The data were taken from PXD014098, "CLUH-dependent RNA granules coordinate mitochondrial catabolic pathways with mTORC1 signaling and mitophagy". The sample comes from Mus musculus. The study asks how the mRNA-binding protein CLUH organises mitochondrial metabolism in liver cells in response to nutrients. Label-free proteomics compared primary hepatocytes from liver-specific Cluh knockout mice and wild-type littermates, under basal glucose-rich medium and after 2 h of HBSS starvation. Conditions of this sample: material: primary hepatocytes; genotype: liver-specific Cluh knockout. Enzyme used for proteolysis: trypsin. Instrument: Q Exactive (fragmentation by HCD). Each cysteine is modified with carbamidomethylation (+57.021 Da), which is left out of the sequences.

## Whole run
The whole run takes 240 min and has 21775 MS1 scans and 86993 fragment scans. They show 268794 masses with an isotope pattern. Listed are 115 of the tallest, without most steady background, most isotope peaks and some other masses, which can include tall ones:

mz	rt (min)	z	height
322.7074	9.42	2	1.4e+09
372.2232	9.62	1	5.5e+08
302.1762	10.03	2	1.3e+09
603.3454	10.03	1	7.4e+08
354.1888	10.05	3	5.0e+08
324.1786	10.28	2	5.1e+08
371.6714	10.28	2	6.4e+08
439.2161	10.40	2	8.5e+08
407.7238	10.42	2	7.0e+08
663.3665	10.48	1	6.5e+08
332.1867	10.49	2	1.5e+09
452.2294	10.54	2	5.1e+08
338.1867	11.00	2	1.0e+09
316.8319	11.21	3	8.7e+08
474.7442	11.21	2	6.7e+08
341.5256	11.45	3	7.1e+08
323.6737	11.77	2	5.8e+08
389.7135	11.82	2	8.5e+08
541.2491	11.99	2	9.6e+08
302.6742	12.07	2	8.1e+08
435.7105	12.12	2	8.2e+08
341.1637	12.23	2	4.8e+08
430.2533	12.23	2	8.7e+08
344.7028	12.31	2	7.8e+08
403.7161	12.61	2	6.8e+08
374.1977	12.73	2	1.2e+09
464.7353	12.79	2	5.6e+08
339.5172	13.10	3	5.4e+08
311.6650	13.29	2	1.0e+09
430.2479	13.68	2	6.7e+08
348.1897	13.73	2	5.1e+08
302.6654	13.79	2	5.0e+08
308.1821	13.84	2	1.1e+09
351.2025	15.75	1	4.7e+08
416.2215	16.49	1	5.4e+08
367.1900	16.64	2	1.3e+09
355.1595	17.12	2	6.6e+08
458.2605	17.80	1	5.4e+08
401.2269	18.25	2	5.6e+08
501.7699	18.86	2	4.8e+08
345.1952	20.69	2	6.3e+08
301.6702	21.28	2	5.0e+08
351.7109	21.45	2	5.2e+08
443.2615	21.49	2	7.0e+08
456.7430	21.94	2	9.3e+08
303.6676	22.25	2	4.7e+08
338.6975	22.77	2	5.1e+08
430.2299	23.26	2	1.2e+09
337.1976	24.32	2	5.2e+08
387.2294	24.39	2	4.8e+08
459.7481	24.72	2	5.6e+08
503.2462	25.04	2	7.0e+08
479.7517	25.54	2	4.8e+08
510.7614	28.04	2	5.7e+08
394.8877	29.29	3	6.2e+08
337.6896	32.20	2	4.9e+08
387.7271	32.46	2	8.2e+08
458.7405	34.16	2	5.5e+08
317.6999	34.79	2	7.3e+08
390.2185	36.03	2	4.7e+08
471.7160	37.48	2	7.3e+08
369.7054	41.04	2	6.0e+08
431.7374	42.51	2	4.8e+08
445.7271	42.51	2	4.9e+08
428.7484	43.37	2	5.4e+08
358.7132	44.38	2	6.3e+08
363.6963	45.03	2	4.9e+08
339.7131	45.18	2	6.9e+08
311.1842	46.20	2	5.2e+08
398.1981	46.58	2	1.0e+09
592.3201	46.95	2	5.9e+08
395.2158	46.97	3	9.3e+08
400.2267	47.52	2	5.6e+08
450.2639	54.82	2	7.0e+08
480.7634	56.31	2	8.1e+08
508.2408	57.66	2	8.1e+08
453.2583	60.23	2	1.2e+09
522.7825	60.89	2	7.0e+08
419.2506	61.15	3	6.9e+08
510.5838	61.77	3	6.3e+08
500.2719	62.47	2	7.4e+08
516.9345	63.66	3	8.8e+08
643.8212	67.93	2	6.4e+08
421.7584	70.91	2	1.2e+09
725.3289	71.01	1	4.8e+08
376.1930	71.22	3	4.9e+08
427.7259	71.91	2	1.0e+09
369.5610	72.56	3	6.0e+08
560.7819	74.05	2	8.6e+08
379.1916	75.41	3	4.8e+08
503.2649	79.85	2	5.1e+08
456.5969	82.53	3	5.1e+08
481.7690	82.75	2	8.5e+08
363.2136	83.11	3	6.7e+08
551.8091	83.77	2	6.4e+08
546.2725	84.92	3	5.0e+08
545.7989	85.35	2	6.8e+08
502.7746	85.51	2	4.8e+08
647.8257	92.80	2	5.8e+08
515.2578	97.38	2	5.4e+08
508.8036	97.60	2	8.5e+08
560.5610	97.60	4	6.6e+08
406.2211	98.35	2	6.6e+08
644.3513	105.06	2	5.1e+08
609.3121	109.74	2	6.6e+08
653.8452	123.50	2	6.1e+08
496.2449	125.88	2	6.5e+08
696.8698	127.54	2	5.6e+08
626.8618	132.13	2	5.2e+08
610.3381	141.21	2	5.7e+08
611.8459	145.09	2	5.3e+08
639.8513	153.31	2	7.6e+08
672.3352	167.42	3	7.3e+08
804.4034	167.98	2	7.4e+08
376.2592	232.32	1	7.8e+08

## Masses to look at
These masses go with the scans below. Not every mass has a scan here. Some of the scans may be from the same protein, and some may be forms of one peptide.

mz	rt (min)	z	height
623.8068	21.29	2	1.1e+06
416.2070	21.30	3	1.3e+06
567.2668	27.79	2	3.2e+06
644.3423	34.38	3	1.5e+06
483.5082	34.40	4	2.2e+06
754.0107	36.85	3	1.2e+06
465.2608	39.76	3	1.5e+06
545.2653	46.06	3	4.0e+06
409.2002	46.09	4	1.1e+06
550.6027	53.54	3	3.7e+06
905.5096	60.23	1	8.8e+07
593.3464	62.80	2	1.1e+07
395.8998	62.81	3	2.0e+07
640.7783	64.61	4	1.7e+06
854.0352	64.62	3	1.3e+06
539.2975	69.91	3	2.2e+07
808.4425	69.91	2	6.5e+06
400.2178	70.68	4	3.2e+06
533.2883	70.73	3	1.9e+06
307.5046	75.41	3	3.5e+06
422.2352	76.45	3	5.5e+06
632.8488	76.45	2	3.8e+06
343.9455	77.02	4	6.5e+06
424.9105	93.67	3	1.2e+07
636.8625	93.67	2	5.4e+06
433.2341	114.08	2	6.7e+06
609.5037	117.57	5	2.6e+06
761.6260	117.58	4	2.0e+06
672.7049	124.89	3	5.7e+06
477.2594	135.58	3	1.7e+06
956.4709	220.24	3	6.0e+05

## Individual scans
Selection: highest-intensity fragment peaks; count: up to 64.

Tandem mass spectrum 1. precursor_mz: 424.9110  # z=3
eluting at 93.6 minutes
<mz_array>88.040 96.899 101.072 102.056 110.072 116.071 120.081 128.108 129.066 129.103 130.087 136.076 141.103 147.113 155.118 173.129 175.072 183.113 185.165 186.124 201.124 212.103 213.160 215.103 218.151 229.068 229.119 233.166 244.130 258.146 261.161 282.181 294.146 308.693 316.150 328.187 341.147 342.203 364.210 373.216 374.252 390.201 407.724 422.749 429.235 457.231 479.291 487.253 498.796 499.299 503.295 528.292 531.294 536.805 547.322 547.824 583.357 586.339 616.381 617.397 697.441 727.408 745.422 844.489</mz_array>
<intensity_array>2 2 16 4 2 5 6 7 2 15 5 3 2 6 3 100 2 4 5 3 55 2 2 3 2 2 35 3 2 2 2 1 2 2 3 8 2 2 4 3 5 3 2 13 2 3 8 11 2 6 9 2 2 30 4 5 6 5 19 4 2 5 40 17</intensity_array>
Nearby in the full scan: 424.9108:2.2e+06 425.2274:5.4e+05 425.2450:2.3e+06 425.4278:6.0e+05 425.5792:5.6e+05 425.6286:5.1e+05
Fragment ions:
147.11 y1
218.15 y2
374.25 y3
503.30 y4
616.38 y5
308.69 y5++
745.42 y6
373.22 y6++
844.49 y7
422.75 y7++
479.29 y8++
536.81 y9++
586.34 y10++
201.12 b2
316.15 b3
429.24 b4
528.29 b9++
129.10 y1-H2O
130.09 y1-NH3
727.41 y6-H2O
364.21 y6-H2O++
183.11 b2-H2O
173.13 a2
185.17 int(LV-CO)
213.16 int(LV)
215.10 int(VD)
229.12 int(DL)
328.19 int(VDL)
342.20 int(LVE)
457.23 int(DLVE)
88.04 immonium D
102.06 immonium E
Call: TVDLVELERAK
How sure: 99%
From: Mitochondrial-processing peptidase subunit alpha (Pmpca, Q9DC61)

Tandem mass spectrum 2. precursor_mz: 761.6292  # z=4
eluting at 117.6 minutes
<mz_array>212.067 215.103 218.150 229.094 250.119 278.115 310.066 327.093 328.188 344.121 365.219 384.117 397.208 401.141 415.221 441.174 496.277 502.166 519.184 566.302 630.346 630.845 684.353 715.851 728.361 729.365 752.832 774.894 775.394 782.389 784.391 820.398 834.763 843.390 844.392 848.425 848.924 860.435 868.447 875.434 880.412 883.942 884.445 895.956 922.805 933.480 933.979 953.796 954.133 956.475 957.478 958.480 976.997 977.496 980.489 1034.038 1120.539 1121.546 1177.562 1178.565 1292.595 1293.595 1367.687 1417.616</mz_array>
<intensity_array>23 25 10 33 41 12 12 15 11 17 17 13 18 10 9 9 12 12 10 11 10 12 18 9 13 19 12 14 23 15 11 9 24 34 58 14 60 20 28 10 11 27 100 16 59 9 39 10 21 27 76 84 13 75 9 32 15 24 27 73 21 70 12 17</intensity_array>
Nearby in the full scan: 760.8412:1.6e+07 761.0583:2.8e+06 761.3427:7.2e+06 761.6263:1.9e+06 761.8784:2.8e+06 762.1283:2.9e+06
Fragment ions:
782.39 y13++
860.44 y15++
895.96 y16++
834.76 y22+++
868.45 y23+++
922.81 y24+++
278.12 b2
441.17 b3
250.12 a2
Call: NYYTPDRMVLAGVGVEHEHLVECARK
How sure: 60%
Other contenders: other, 40%
From: Mitochondrial-processing peptidase subunit alpha (Pmpca, Q9DC61), if the peptide is right
Probably mixed in: NNDGYIDYAEFAK (2+, m/z 760.34): y2 218.15, b2 229.09, b3 344.12, y3 365.22, b4 401.14, y6 728.36, y7 843.39, y8 956.48

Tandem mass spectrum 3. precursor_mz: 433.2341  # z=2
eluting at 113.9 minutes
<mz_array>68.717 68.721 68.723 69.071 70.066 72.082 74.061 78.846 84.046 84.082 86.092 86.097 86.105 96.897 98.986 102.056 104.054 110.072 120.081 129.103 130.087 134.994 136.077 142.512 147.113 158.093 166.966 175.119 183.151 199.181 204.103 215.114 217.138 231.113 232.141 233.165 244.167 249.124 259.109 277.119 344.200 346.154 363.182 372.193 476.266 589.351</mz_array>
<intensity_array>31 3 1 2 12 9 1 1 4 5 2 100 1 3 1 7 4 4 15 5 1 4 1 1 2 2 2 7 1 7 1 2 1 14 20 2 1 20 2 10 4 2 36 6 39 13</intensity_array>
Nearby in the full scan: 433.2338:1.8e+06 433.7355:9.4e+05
Fragment ions:
175.12 y1
232.14 y2
363.18 y3
476.27 y4
589.35 y5
277.12 b2
158.09 y1-NH3
215.11 y2-NH3
346.15 y3-NH3
259.11 b2-H2O
372.19 b3-H2O
102.06 a1
249.12 a2
84.05 immonium E-H2O
86.10 immonium L/I
104.05 immonium M
120.08 immonium F
Call: EFILMGR
How sure: 99%
From: Mitochondrial-processing peptidase subunit alpha (Pmpca, Q9DC61)

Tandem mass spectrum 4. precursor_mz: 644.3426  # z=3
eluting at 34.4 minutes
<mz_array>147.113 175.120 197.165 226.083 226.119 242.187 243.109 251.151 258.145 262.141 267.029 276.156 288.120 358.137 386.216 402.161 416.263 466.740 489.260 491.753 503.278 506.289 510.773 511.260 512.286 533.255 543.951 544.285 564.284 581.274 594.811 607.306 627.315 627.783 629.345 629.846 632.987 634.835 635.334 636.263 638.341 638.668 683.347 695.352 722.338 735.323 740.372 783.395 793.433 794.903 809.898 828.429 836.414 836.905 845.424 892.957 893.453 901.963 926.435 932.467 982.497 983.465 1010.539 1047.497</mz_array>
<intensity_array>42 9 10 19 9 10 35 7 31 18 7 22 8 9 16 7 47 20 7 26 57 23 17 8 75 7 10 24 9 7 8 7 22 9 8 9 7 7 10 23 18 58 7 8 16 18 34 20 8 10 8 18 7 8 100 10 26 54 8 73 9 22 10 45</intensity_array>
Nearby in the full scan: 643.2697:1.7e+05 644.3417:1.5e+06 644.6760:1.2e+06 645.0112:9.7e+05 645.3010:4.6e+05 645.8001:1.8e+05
Fragment ions:
147.11 y1
276.16 y2
533.26 y4
783.40 y6
1010.54 y8
695.35 y11++
794.90 y13++
845.42 y14++
901.96 y15++
242.19 b2
793.43 b7
828.43 b14++
892.96 b15++
258.15 y2-H2O
836.41 y14-H2O++
836.91 y14-NH3++
893.45 y15-NH3++
634.84 b11-NH3++
638.34 precursor-H2O+++
638.67 precursor-NH3+++
635.33 b11-NH3++ 13C
Call: KLTAQNHQNLHIQEEK
How sure: 99%
From: Deoxynucleotidyltransferase terminal-interacting protein 2 (Dnttip2, Q8R2M2)

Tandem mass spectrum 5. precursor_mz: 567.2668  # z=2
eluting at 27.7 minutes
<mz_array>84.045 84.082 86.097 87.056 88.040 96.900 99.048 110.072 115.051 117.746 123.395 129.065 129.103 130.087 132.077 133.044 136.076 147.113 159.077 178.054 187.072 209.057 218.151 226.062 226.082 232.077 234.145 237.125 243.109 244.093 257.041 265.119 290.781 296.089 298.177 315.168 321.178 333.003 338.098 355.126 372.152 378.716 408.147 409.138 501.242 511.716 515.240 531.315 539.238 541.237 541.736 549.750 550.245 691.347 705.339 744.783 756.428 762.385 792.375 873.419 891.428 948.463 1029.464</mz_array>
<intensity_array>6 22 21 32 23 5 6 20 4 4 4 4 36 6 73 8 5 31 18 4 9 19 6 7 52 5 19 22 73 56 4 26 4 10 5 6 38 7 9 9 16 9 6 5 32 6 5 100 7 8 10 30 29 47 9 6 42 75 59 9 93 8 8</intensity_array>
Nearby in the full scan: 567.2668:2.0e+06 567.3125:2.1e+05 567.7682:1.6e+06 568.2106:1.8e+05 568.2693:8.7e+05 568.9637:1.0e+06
Fragment ions:
147.11 y1
234.15 y2
321.18 y3
531.32 y5
691.35 y6
762.39 y7
891.43 y8
243.11 b2
372.15 b3
129.10 y1-H2O
130.09 y1-NH3
873.42 y8-H2O
501.24 y9-H2O++
226.08 b2-NH3
355.13 b3-NH3
87.06 a1
232.08 int(AC)
298.18 int(PLS)
84.05 immonium E-H2O
84.08 immonium K-NH3
86.10 immonium L/I
133.04 immonium C(cam)
Call: NQEACPLSSK
How sure: 99%
From: Apolipoprotein M (Apom, Q9Z1R3)

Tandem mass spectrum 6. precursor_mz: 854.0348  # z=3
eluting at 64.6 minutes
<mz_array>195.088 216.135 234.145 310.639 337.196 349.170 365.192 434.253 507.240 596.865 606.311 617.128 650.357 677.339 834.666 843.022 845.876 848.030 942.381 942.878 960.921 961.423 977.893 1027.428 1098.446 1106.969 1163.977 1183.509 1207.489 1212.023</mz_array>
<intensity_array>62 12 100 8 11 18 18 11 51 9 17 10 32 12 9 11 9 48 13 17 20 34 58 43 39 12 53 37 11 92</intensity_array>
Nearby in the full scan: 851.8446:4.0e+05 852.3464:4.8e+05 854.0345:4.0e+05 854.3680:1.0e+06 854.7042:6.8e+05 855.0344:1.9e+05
Fragment ions:
234.15 y2
349.17 y3
507.24 y5
606.31 y6
677.34 y7
960.92 y17++
1098.45 y19++
1183.51 y21++
1212.02 y22++
195.09 b2
365.19 b4
942.38 b16++
977.89 b17++
1027.43 b18++
1163.98 b21++
1207.49 b22++
216.14 y2-H2O
337.20 a4
848.03 precursor-H2O+++
942.88 b16++ 13C
961.42 y17++ 13C
Call: HGGICDCQTSRDTTMYAVSADSK
How sure: 90%
From: Mitochondrial-processing peptidase subunit alpha (Pmpca, Q9DC61)

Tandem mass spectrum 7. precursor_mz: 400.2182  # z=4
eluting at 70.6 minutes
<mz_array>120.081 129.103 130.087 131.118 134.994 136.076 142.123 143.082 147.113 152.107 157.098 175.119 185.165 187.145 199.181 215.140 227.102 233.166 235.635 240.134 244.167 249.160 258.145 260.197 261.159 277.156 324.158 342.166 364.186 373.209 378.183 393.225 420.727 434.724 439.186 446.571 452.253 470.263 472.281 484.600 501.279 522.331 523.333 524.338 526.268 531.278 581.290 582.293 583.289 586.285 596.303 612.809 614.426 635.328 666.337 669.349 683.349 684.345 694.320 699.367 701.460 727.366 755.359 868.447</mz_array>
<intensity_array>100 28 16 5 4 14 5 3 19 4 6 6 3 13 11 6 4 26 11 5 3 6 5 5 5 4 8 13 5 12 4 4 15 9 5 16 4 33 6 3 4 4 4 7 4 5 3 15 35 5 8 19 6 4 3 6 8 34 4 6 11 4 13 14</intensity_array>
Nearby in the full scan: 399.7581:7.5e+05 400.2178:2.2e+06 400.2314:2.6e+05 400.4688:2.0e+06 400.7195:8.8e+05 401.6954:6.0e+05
Fragment ions:
147.11 y1
373.21 y3
470.26 y4
235.64 y4++
531.28 y9++
612.81 y10++
669.35 y11++
446.57 y11+++
261.16 b2
129.10 y1-H2O
130.09 y1-NH3
258.15 y2-H2O
452.25 y4-H2O
233.17 a2
227.10 int(PE)
249.16 int(LY-CO)
277.16 int(LY)
324.16 int(PPE)
120.08 immonium F
136.08 immonium Y
Call: FLLYNRSPHPPEK
How sure: 99%
From: Apolipoprotein M (Apom, Q9Z1R3)

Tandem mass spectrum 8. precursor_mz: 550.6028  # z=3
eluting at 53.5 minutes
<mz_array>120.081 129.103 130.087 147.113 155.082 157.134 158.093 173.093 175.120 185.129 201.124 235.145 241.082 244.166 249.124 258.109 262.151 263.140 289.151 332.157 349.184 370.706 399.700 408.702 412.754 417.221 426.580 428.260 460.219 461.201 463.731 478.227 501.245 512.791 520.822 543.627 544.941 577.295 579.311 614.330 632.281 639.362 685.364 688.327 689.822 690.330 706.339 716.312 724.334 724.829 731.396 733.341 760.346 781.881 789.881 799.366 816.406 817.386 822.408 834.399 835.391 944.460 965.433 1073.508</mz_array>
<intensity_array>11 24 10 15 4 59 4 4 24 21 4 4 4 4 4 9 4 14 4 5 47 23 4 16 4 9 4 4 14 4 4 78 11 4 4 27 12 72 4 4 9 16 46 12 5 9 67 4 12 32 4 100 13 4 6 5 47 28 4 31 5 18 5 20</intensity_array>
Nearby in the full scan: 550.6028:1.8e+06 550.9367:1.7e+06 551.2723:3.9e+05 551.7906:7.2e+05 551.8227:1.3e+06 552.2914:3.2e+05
Fragment ions:
175.12 y1
262.15 y2
349.18 y3
478.23 y4
577.30 y5
289.15 y5++
706.34 y6
834.40 y7
965.43 y8
689.82 y11++
733.34 y12++
789.88 y13++
185.13 b2
428.26 b4
685.36 b6
816.41 b7
944.46 b8
1073.51 b9
158.09 y1-NH3
332.16 y3-NH3
460.22 y4-H2O
461.20 y4-NH3
688.33 y6-H2O
724.33 y12-H2O++
724.83 y12-NH3++
399.70 b7-H2O++
463.73 b8-H2O++
157.13 a2
244.17 a3
201.12 int(LS)
258.11 int(QE)
501.25 int(SRQE)
Call: ALSRQEMQEVQ(deam)SSR
How sure: 99%
From: Heterogeneous nuclear ribonucleoproteins A2/B1 (Hnrnpa2b1, O88569)

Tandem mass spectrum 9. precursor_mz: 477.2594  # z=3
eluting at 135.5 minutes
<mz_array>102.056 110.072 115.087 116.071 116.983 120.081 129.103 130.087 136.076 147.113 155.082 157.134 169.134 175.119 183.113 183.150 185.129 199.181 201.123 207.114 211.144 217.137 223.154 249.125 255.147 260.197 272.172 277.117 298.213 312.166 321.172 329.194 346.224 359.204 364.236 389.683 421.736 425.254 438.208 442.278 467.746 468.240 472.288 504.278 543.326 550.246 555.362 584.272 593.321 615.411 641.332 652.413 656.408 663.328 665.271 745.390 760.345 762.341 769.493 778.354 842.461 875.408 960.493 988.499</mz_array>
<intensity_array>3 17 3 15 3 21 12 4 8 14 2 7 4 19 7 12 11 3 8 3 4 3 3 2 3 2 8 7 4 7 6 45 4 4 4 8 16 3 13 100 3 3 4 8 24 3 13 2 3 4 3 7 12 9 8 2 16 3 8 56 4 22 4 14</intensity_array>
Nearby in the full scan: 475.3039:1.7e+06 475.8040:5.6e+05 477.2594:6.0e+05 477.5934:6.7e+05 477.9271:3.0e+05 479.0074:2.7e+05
Fragment ions:
175.12 y1
272.17 y2
329.19 y3
442.28 y4
555.36 y5
652.41 y6
593.32 y10++
201.12 b3++
663.33 b5
778.35 b6
389.68 b6++
875.41 b7
438.21 b7++
988.50 b8
255.15 y2-NH3
312.17 y3-NH3
425.25 y4-NH3
760.35 b6-H2O
217.14 a2
960.49 a8
155.08 int(GP)
183.15 int(PL-CO)
211.14 int(PL)
550.25 int(MRFD)
120.08 immonium F
Call: LMRFDDPLLGPR
How sure: 99%
From: Leucine--tRNA ligase, cytoplasmic (Lars1, Q8BMJ2)

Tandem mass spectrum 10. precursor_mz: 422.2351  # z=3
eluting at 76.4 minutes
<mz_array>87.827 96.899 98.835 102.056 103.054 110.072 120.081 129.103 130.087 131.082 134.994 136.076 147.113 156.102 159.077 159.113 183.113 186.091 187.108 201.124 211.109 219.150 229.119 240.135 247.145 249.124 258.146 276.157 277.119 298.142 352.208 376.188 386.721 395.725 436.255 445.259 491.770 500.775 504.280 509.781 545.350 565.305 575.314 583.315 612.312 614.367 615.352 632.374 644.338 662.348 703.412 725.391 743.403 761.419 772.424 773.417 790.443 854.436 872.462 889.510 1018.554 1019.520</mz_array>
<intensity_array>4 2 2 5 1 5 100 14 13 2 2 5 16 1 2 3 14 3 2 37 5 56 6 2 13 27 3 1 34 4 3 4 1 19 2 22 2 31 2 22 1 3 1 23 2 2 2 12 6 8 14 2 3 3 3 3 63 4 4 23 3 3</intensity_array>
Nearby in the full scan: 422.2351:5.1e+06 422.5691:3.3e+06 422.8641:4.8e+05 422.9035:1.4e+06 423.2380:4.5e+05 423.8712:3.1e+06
Fragment ions:
147.11 y1
276.16 y2
632.37 y5
703.41 y6
352.21 y6++
790.44 y7
395.73 y7++
889.51 y8
445.26 y8++
1018.55 y9
509.78 y9++
583.32 y10++
247.15 b2
376.19 b3
129.10 y1-H2O
130.09 y1-NH3
258.15 y2-H2O
614.37 y5-H2O
615.35 y5-NH3
773.42 y7-NH3
386.72 y7-H2O++
436.26 y8-H2O++
500.78 y9-H2O++
219.15 a2
131.08 int(SA-CO)
159.08 int(SA)
159.11 int(VS-CO)
187.11 int(VS)
201.12 int(EV-CO)
211.11 int(EV-H2O)
229.12 int(EV)
249.12 int(FE-CO)
277.12 int(FE)
102.06 immonium E
120.08 immonium F
Call: VFEVSASRLEK
How sure: 99%
From: Leucine--tRNA ligase, cytoplasmic (Lars1, Q8BMJ2)

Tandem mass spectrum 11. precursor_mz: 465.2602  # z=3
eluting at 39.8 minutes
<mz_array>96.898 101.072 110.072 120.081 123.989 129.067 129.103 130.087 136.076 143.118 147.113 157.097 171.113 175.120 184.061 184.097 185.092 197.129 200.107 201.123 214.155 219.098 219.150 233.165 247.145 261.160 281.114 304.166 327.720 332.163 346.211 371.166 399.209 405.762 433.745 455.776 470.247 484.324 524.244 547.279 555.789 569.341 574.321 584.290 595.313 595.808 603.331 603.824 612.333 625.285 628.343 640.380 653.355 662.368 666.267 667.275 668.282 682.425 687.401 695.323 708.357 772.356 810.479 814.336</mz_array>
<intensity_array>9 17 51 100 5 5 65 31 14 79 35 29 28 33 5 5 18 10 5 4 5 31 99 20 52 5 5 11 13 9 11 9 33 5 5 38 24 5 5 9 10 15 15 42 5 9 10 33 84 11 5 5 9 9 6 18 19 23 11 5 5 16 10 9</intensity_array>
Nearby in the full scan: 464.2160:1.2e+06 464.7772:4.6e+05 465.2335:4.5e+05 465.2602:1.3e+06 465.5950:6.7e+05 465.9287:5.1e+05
Fragment ions:
175.12 y1
399.21 y3
200.11 y3++
470.25 y4
584.29 y5
555.79 y9++
612.33 y10++
171.11 b2
569.34 b5
682.43 b6
810.48 b7
695.32 y6-NH3
547.28 y9-NH3++
603.33 y10-H2O++
603.82 y10-NH3++
653.36 y11-NH3++
143.12 a2
101.07 immonium Q
110.07 immonium H
Call: AVIREIQNASHR
How sure: 99%
From: Endoplasmic reticulum transmembrane helix translocase (Atp13a1, Q9EPE9)

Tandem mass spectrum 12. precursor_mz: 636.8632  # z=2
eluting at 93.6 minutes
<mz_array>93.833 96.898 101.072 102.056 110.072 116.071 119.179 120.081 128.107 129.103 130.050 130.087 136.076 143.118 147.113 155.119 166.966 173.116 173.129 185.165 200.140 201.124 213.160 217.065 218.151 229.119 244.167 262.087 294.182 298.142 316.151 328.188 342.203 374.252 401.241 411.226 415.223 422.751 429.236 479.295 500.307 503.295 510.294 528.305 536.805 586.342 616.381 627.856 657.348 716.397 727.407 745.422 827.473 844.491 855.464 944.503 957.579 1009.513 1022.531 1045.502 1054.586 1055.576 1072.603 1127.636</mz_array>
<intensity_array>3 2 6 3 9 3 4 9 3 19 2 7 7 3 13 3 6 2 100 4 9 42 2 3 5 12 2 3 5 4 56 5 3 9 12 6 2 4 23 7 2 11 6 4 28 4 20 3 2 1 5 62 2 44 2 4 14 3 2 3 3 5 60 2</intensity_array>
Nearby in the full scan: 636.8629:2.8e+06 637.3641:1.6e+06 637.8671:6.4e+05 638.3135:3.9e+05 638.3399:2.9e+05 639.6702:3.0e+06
The same neutral mass as scan 1, in a different charge state and at about the same time. The peaks in common include scan 1's y4, y5, y6, y7, y7++, y8++, y9++ and y10++.
Fragment ions:
147.11 y1
218.15 y2
374.25 y3
503.30 y4
616.38 y5
745.42 y6
844.49 y7
422.75 y7++
957.58 y8
479.30 y8++
1072.60 y9
536.81 y9++
586.34 y10++
201.12 b2
316.15 b3
429.24 b4
528.31 b5
657.35 b6
1055.58 b9
129.10 y1-H2O
130.09 y1-NH3
200.14 y2-H2O
727.41 y6-H2O
1054.59 y9-H2O
298.14 b3-H2O
411.23 b4-H2O
510.29 b5-H2O
173.13 a2
401.24 a4
500.31 a5
627.86 precursor-H2O++
185.17 int(LV-CO)
213.16 int(LV)
229.12 int(DL)
328.19 int(VDL)
342.20 int(LVE)
102.06 immonium E
Call: TVDLVELERAK
How sure: 99%
From: Mitochondrial-processing peptidase subunit alpha (Pmpca, Q9DC61)

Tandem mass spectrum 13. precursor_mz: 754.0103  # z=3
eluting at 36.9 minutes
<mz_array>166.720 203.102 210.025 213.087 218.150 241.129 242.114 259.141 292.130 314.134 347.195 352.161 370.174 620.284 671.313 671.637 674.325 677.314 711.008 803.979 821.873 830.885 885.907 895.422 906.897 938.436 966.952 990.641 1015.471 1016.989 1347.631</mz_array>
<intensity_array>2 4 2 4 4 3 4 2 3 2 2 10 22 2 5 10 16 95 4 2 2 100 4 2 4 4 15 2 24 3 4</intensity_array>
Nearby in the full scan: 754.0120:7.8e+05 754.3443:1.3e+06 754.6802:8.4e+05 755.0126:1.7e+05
Fragment ions:
218.15 y2
347.20 y3
1347.63 y12
674.33 y12++
830.89 y15++
938.44 y17++
966.95 y18++
1015.47 y19++
677.31 y19+++
821.87 y15-H2O++
885.91 y16-H2O++
213.09 b2-H2O
203.10 a2
242.11 int(PGS)
314.13 int(PSE)
370.17 int(PGSQ)
Call: ETPGSQPSEPCSGVSRQEEAK
How sure: 90%
From: Microtubule-associated protein 4 (Map4, P27546)

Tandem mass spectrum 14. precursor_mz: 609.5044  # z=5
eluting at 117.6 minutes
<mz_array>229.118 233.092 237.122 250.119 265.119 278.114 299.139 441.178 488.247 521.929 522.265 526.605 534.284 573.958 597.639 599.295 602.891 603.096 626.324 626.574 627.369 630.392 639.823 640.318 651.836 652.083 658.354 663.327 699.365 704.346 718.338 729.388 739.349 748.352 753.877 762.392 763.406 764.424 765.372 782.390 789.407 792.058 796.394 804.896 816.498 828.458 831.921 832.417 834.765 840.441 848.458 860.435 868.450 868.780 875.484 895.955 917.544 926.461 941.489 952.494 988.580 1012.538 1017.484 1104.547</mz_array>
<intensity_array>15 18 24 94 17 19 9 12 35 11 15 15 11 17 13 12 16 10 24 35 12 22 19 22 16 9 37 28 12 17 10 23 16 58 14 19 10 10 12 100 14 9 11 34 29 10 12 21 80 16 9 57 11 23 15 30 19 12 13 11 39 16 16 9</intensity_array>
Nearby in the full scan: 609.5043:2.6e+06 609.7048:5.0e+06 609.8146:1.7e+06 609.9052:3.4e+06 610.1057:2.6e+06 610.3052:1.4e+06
Fragment ions:
534.28 y4
663.33 y5
762.39 y6
875.48 y7
1012.54 y8
639.82 y10++
704.35 y11++
753.88 y12++
782.39 y13++
521.93 y13+++
831.92 y14++
860.44 y15++
573.96 y15+++
895.96 y16++
597.64 y16+++
952.49 y17++
834.77 y22+++
868.45 y23+++
278.11 b2
441.18 b3
250.12 a2
229.12 int(VE)
237.12 int(YT-CO)
265.12 int(YT)
599.30 int(PDRMV)
522.27 y13+++ 13C
832.42 y14++ 13C
868.78 y23+++ 13C
Call: NYYTPDRMVLAGVGVEHEHLVECARK
How sure: 99%
From: Mitochondrial-processing peptidase subunit alpha (Pmpca, Q9DC61)

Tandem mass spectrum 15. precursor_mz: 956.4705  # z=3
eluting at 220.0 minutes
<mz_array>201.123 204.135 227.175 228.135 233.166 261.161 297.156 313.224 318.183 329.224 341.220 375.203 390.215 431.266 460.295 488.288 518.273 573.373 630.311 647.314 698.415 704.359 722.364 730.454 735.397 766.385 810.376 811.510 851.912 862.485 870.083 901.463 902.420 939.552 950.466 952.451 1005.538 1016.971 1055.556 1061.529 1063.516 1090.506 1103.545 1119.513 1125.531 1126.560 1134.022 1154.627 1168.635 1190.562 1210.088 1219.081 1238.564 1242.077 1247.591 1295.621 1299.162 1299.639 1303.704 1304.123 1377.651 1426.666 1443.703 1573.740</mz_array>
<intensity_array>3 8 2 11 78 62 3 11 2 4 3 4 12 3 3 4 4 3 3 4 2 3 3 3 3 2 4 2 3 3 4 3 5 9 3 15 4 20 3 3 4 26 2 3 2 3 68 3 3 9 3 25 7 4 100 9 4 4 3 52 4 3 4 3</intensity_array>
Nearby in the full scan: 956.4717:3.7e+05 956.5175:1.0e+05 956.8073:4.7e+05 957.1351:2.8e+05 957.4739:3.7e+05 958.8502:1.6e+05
Fragment ions:
204.14 y2
390.22 y3
518.27 y4
647.31 y5
810.38 y6
1443.70 y11
722.36 y11++
952.45 y15++
1016.97 y16++
1090.51 y17++
1134.02 y18++
1190.56 y19++
1219.08 y20++
1247.59 y21++
1304.12 y22++
1377.65 y23++
261.16 b2
431.27 b4
488.29 b5
1426.67 y11-NH3
1238.56 y21-H2O++
1295.62 y22-NH3++
233.17 a2
460.30 a5
950.47 precursor-H2O+++
201.12 int(LS)
228.14 int(IGG)
318.18 int(FIG)
341.22 int(IGGL)
375.20 int(FIGG)
Call: LFIGGLSFETTEESLRNYYEQWGK
How sure: 99%
From: Heterogeneous nuclear ribonucleoproteins A2/B1 (Hnrnpa2b1, O88569)

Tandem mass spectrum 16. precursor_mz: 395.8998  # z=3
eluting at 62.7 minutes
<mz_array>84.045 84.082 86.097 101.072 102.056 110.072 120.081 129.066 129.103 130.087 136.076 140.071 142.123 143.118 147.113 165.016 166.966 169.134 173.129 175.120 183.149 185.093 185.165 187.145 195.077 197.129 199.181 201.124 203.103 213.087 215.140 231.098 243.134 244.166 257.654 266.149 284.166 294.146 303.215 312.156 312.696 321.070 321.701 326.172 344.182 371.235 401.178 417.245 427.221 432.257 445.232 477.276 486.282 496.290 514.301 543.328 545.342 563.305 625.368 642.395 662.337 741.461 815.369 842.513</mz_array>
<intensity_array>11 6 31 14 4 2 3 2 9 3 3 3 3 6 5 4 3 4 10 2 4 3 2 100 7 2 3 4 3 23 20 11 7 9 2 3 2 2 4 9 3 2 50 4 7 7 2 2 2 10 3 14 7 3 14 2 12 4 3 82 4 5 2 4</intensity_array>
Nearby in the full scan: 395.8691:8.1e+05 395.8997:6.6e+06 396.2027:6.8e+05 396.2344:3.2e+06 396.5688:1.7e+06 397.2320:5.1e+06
Fragment ions:
147.11 y1
303.22 y2
432.26 y3
545.34 y4
642.40 y5
321.70 y5++
741.46 y6
371.24 y6++
842.51 y7
486.28 y8++
215.14 b2
344.18 b3
445.23 b4
129.10 y1-H2O
130.09 y1-NH3
625.37 y5-NH3
312.70 y5-H2O++
477.28 y8-H2O++
197.13 b2-H2O
326.17 b3-H2O
427.22 b4-H2O
187.15 a2
173.13 int(TV-CO)
201.12 int(TV)
203.10 int(ET-CO)
213.09 int(ET-H2O)
231.10 int(ET)
243.13 int(LE)
496.29 int(PLER)
84.05 immonium E-H2O
84.08 immonium K-NH3
86.10 immonium L/I
102.06 immonium E
Call: TLETVPLERK
How sure: 99%
From: Heterogeneous nuclear ribonucleoproteins A2/B1 (Hnrnpa2b1, O88569)

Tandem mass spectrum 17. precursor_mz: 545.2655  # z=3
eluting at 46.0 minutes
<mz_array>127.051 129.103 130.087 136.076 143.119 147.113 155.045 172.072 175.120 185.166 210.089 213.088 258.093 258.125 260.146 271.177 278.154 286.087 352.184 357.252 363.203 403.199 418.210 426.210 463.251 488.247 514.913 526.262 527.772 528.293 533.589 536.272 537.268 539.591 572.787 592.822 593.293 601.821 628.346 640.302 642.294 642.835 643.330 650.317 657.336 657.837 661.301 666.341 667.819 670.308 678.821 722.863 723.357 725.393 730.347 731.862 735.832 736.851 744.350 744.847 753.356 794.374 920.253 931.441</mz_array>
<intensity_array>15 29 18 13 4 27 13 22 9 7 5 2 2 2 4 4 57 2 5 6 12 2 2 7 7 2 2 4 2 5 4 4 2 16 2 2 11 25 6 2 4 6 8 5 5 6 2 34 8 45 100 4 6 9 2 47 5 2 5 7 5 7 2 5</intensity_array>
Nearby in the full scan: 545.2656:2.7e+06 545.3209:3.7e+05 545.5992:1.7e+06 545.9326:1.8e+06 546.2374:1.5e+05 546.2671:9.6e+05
Fragment ions:
147.11 y1
278.15 y2
352.18 y6++
601.82 y10++
666.34 y11++
731.86 y12++
488.25 y12+++
526.26 y13+++
172.07 b2
931.44 b8
572.79 b10++
678.82 b12++
744.35 b13++
129.10 y1-H2O
130.09 y1-NH3
260.15 y2-H2O
536.27 y9-H2O++
592.82 y10-H2O++
657.34 y11-H2O++
657.84 y11-NH3++
722.86 y12-H2O++
723.36 y12-NH3++
155.05 b2-NH3
286.09 b3-NH3
670.31 b12-NH3++
735.83 b13-NH3++
539.59 precursor-NH3+++
213.09 int(PD)
426.21 int(GRPD)
744.85 b13++ 13C
Call: GNMELRTEGRPDMK
How sure: 99%
From: Apolipoprotein M (Apom, Q9Z1R3)

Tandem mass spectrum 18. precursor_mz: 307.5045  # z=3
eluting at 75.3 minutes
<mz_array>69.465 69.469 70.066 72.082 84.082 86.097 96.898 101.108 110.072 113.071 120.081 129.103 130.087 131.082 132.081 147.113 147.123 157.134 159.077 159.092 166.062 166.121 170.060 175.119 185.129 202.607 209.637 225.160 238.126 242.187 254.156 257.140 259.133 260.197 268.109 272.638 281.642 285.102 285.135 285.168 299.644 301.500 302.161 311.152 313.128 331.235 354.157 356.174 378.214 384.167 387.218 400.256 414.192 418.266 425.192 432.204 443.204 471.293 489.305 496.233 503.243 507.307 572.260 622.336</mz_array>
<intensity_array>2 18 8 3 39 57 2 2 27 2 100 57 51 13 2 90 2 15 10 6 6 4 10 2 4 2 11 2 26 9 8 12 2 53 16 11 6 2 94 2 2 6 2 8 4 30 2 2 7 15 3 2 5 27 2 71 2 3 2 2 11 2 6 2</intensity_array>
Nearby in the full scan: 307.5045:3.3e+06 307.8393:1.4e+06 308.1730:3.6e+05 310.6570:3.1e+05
Fragment ions:
147.11 y1
260.20 y2
331.24 y3
166.12 y3++
418.27 y4
209.64 y4++
489.31 y5
387.22 y7++
285.14 b2
432.20 b3
503.24 b4
129.10 y1-H2O
130.09 y1-NH3
242.19 y2-H2O
400.26 y4-H2O
471.29 y5-H2O
378.21 y7-H2O++
414.19 b3-H2O
572.26 b5-H2O
257.14 a2
301.50 precursor-H2O+++
131.08 int(AS-CO)
157.13 int(AL-CO)
159.08 int(AS)
185.13 int(AL)
356.17 int(HFA)
443.20 int(HFAS)
84.08 immonium K-NH3
86.10 immonium L/I
101.11 immonium K
110.07 immonium H
120.08 immonium F
Call: FHFASALK
How sure: 99%
From: Endoplasmic reticulum transmembrane helix translocase (Atp13a1, Q9EPE9)

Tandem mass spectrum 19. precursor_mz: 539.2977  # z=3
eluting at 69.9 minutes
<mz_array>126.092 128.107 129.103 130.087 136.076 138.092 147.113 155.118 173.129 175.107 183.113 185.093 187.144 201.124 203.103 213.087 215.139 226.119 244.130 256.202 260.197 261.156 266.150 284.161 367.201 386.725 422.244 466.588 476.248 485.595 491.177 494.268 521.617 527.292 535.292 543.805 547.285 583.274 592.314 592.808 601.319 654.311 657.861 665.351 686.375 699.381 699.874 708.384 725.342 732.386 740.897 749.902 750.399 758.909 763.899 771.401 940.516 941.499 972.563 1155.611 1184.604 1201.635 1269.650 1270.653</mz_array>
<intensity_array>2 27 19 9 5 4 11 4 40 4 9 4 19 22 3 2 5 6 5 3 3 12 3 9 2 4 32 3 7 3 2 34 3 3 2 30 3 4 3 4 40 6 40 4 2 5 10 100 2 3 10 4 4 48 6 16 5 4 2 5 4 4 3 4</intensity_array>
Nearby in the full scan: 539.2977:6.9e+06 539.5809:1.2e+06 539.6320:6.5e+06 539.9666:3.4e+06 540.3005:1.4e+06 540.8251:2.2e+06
Fragment ions:
147.11 y1
261.16 y2
476.25 y4
547.29 y5
972.56 y9
543.81 y10++
1201.64 y11
601.32 y11++
657.86 y12++
708.38 y13++
758.91 y14++
201.12 b2
129.10 y1-H2O
130.09 y1-NH3
244.13 y2-NH3
535.29 y10-NH3++
1184.60 y11-NH3
592.31 y11-H2O++
592.81 y11-NH3++
699.38 y13-H2O++
699.87 y13-NH3++
749.90 y14-H2O++
750.40 y14-NH3++
183.11 b2-H2O
284.16 b3-H2O
173.13 a2
175.11 int(TT-CO)
185.09 int(TT-H2O)
187.14 int(TL-CO)
203.10 int(TT)
215.14 int(TL)
Call: VTTLDNGLRVASQNK
How sure: 99%
From: Mitochondrial-processing peptidase subunit alpha (Pmpca, Q9DC61)

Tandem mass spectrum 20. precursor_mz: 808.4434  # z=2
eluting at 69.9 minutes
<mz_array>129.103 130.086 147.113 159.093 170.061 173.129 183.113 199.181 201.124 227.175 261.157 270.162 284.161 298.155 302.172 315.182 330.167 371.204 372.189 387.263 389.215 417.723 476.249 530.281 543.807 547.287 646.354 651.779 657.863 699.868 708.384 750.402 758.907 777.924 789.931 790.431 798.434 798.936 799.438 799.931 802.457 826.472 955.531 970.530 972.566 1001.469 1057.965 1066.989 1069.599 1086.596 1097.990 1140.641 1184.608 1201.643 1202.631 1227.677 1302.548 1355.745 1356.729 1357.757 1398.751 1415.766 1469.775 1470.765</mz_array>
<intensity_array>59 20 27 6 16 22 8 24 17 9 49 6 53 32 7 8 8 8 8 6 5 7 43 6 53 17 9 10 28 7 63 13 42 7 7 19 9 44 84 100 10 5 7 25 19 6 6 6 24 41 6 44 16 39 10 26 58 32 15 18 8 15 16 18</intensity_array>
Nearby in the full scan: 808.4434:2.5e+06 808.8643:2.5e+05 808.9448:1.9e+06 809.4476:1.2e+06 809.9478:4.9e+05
Same neutral mass as scan 19, at another charge and at about the same time. The peaks in common include scan 19's y4, y5, y9, y10++, y11, y12++, y13++ and y14++.
Fragment ions:
147.11 y1
261.16 y2
389.22 y3
476.25 y4
547.29 y5
646.35 y6
802.46 y7
972.57 y9
1086.60 y10
543.81 y10++
1201.64 y11
657.86 y12++
1415.77 y13
708.38 y13++
758.91 y14++
201.12 b2
302.17 b3
530.28 b5
970.53 b9
1069.60 b10
1140.64 b11
1227.68 b12
1355.75 b13
1469.78 b14
129.10 y1-H2O
130.09 y1-NH3
371.20 y3-H2O
372.19 y3-NH3
955.53 y9-NH3
1184.61 y11-NH3
1398.75 y13-NH3
699.87 y13-NH3++
750.40 y14-NH3++
183.11 b2-H2O
284.16 b3-H2O
173.13 a2
799.44 precursor-H2O++
799.93 precursor-NH3++
330.17 int(TLD)
Call: VTTLDNGLRVASQNK
How sure: 99%
From: Mitochondrial-processing peptidase subunit alpha (Pmpca, Q9DC61)

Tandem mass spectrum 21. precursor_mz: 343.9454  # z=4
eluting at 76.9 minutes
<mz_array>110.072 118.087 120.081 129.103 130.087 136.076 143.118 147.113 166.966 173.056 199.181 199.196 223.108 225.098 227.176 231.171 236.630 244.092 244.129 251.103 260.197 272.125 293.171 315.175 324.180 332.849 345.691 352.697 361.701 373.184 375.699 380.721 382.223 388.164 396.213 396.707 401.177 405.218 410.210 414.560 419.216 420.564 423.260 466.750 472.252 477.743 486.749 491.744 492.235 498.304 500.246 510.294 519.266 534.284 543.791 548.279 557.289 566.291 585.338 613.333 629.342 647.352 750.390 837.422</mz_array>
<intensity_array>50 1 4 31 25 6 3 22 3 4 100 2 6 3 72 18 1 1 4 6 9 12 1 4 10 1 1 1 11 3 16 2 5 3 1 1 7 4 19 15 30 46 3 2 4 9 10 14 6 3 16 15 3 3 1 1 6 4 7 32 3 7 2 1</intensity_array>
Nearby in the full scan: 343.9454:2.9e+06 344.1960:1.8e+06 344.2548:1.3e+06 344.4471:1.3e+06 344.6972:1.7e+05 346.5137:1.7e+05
Fragment ions:
147.11 y1
260.20 y2
423.26 y3
510.29 y4
647.35 y5
324.18 y5++
380.72 y6++
382.22 y9+++
420.56 y10+++
613.33 b5
557.29 b9++
129.10 y1-H2O
130.09 y1-NH3
629.34 y5-H2O
315.18 y5-H2O++
466.75 b8-H2O++
548.28 b9-H2O++
585.34 a5
388.16 int(HSY)
401.18 int(DRE)
498.30 int(REVL)
500.25 int(DREV)
110.07 immonium H
136.08 immonium Y
Call: IDREVLHSYLK
How sure: 99%
From: Mitochondrial-processing peptidase subunit alpha (Pmpca, Q9DC61)

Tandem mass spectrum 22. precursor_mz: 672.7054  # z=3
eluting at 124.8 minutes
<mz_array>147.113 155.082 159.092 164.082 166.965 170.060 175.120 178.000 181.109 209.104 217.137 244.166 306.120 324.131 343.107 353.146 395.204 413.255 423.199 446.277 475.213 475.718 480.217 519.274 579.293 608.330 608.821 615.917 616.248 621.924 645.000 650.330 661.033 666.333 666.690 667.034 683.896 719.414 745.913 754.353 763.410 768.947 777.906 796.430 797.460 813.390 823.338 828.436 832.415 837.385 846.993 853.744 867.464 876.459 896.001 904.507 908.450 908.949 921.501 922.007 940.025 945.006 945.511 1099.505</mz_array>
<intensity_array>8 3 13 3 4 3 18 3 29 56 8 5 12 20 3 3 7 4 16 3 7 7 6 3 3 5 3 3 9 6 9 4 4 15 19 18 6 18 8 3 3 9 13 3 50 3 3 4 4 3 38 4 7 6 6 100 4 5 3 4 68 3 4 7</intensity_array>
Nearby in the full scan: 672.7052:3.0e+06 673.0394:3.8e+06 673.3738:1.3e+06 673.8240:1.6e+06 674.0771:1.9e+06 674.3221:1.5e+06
Fragment ions:
175.12 y1
683.90 y12++
719.41 y13++
768.95 y14++
797.46 y15++
846.99 y16++
904.51 y17++
940.03 y18++
209.10 b2
324.13 b3
423.20 b4
480.22 b5
579.29 b6
650.33 b7
763.41 b8
921.50 b18++
867.46 y7-NH3
896.00 y17-NH3++
306.12 b3-H2O
181.11 a2
395.20 a4
667.03 precursor-NH3+++
922.01 b18++ 13C
Call: HADVGVALLANAPERVVER
How sure: 99%
From: Endoplasmic reticulum transmembrane helix translocase (Atp13a1, Q9EPE9)

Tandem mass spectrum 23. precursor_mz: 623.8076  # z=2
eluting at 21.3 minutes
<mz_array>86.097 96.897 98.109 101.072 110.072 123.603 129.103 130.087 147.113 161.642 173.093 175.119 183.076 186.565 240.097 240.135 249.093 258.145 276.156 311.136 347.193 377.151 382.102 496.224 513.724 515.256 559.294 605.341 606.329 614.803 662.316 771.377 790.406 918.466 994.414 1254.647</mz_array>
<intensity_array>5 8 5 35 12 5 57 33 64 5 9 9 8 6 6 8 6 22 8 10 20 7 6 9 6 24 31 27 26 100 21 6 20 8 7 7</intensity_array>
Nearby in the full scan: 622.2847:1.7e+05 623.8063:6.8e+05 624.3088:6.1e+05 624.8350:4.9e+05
Fragment ions:
147.11 y1
276.16 y2
347.19 y3
662.32 y5
790.41 y6
918.47 y7
559.29 y9++
771.38 b6
129.10 y1-H2O
130.09 y1-NH3
258.15 y2-H2O
515.26 y8-NH3++
183.08 b2-H2O
311.14 b3-H2O
173.09 a2
614.80 precursor-H2O++
101.07 immonium Q
Call: EAQQKWEAEK
How sure: 99%
From: Leucine--tRNA ligase, cytoplasmic (Lars1, Q8BMJ2)

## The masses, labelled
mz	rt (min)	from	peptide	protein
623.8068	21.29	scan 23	EAQQKWEAEK	Lars1
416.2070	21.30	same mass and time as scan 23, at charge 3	EAQQKWEAEK	Lars1
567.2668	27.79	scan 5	NQEACPLSSK	Apom
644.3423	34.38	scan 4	KLTAQNHQNLHIQEEK	Dnttip2
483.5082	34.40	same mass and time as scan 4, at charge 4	KLTAQNHQNLHIQEEK	Dnttip2
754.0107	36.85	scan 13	ETPGSQPSEPCSGVSRQEEAK	Map4
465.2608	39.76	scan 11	AVIREIQNASHR	Atp13a1
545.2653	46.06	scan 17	GNMELRTEGRPDMK	Apom
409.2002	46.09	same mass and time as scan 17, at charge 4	GNMELRTEGRPDMK	Apom
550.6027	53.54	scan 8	ALSRQEMQEVQ(deam)SSR	Hnrnpa2b1
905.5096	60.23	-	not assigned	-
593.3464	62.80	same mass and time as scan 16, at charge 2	TLETVPLERK	Hnrnpa2b1
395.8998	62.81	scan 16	TLETVPLERK	Hnrnpa2b1
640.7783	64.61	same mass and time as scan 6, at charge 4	HGGICDCQTSRDTTMYAVSADSK	Pmpca
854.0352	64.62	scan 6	HGGICDCQTSRDTTMYAVSADSK	Pmpca
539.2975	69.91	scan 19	VTTLDNGLRVASQNK	Pmpca
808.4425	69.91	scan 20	VTTLDNGLRVASQNK	Pmpca
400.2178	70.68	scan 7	FLLYNRSPHPPEK	Apom
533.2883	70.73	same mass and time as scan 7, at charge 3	FLLYNRSPHPPEK	Apom
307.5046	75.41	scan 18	FHFASALK	Atp13a1
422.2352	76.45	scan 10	VFEVSASRLEK	Lars1
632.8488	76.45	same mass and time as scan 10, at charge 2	VFEVSASRLEK	Lars1
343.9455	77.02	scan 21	IDREVLHSYLK	Pmpca
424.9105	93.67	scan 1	TVDLVELERAK	Pmpca
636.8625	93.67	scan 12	TVDLVELERAK	Pmpca
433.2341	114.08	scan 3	EFILMGR	Pmpca
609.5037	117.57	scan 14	NYYTPDRMVLAGVGVEHEHLVECARK	Pmpca
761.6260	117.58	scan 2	NYYTPDRMVLAGVGVEHEHLVECARK (uncertain)	Pmpca, if the peptide is right
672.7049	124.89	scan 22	HADVGVALLANAPERVVER	Atp13a1
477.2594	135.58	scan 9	LMRFDDPLLGPR	Lars1
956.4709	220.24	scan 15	LFIGGLSFETTEESLRNYYEQWGK	Hnrnpa2b1

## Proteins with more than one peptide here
- Scans 1, 3, 6, 12, 14, 19, 20 and 21: 6 peptides of Mitochondrial-processing peptidase subunit alpha (Pmpca, Q9DC61). These scans cover residues 68-82, 135-157, 232-268 and 410-427 of its 524 residues. Scan 2 may belong here too.
- Scans 5, 7 and 17: 3 peptides of Apolipoprotein M (Apom, Q9Z1R3). These scans cover residues 109-122, 146-158 and 181-190 of its 190 residues.
- Scans 8, 15 and 16: 3 peptides of Heterogeneous nuclear ribonucleoproteins A2/B1 (Hnrnpa2b1, O88569). These scans cover residues 4-13, 23-46 and 187-200 of its 353 residues.
- Scans 9, 10 and 23: 3 peptides of Leucine--tRNA ligase, cytoplasmic (Lars1, Q8BMJ2). These scans cover residues 19-39 and 1117-1128 of its 1178 residues.
- Scans 11, 18 and 22: 3 peptides of Endoplasmic reticulum transmembrane helix translocase (Atp13a1, Q9EPE9). These scans cover residues 621-628, 728-739 and 871-889 of its 1200 residues.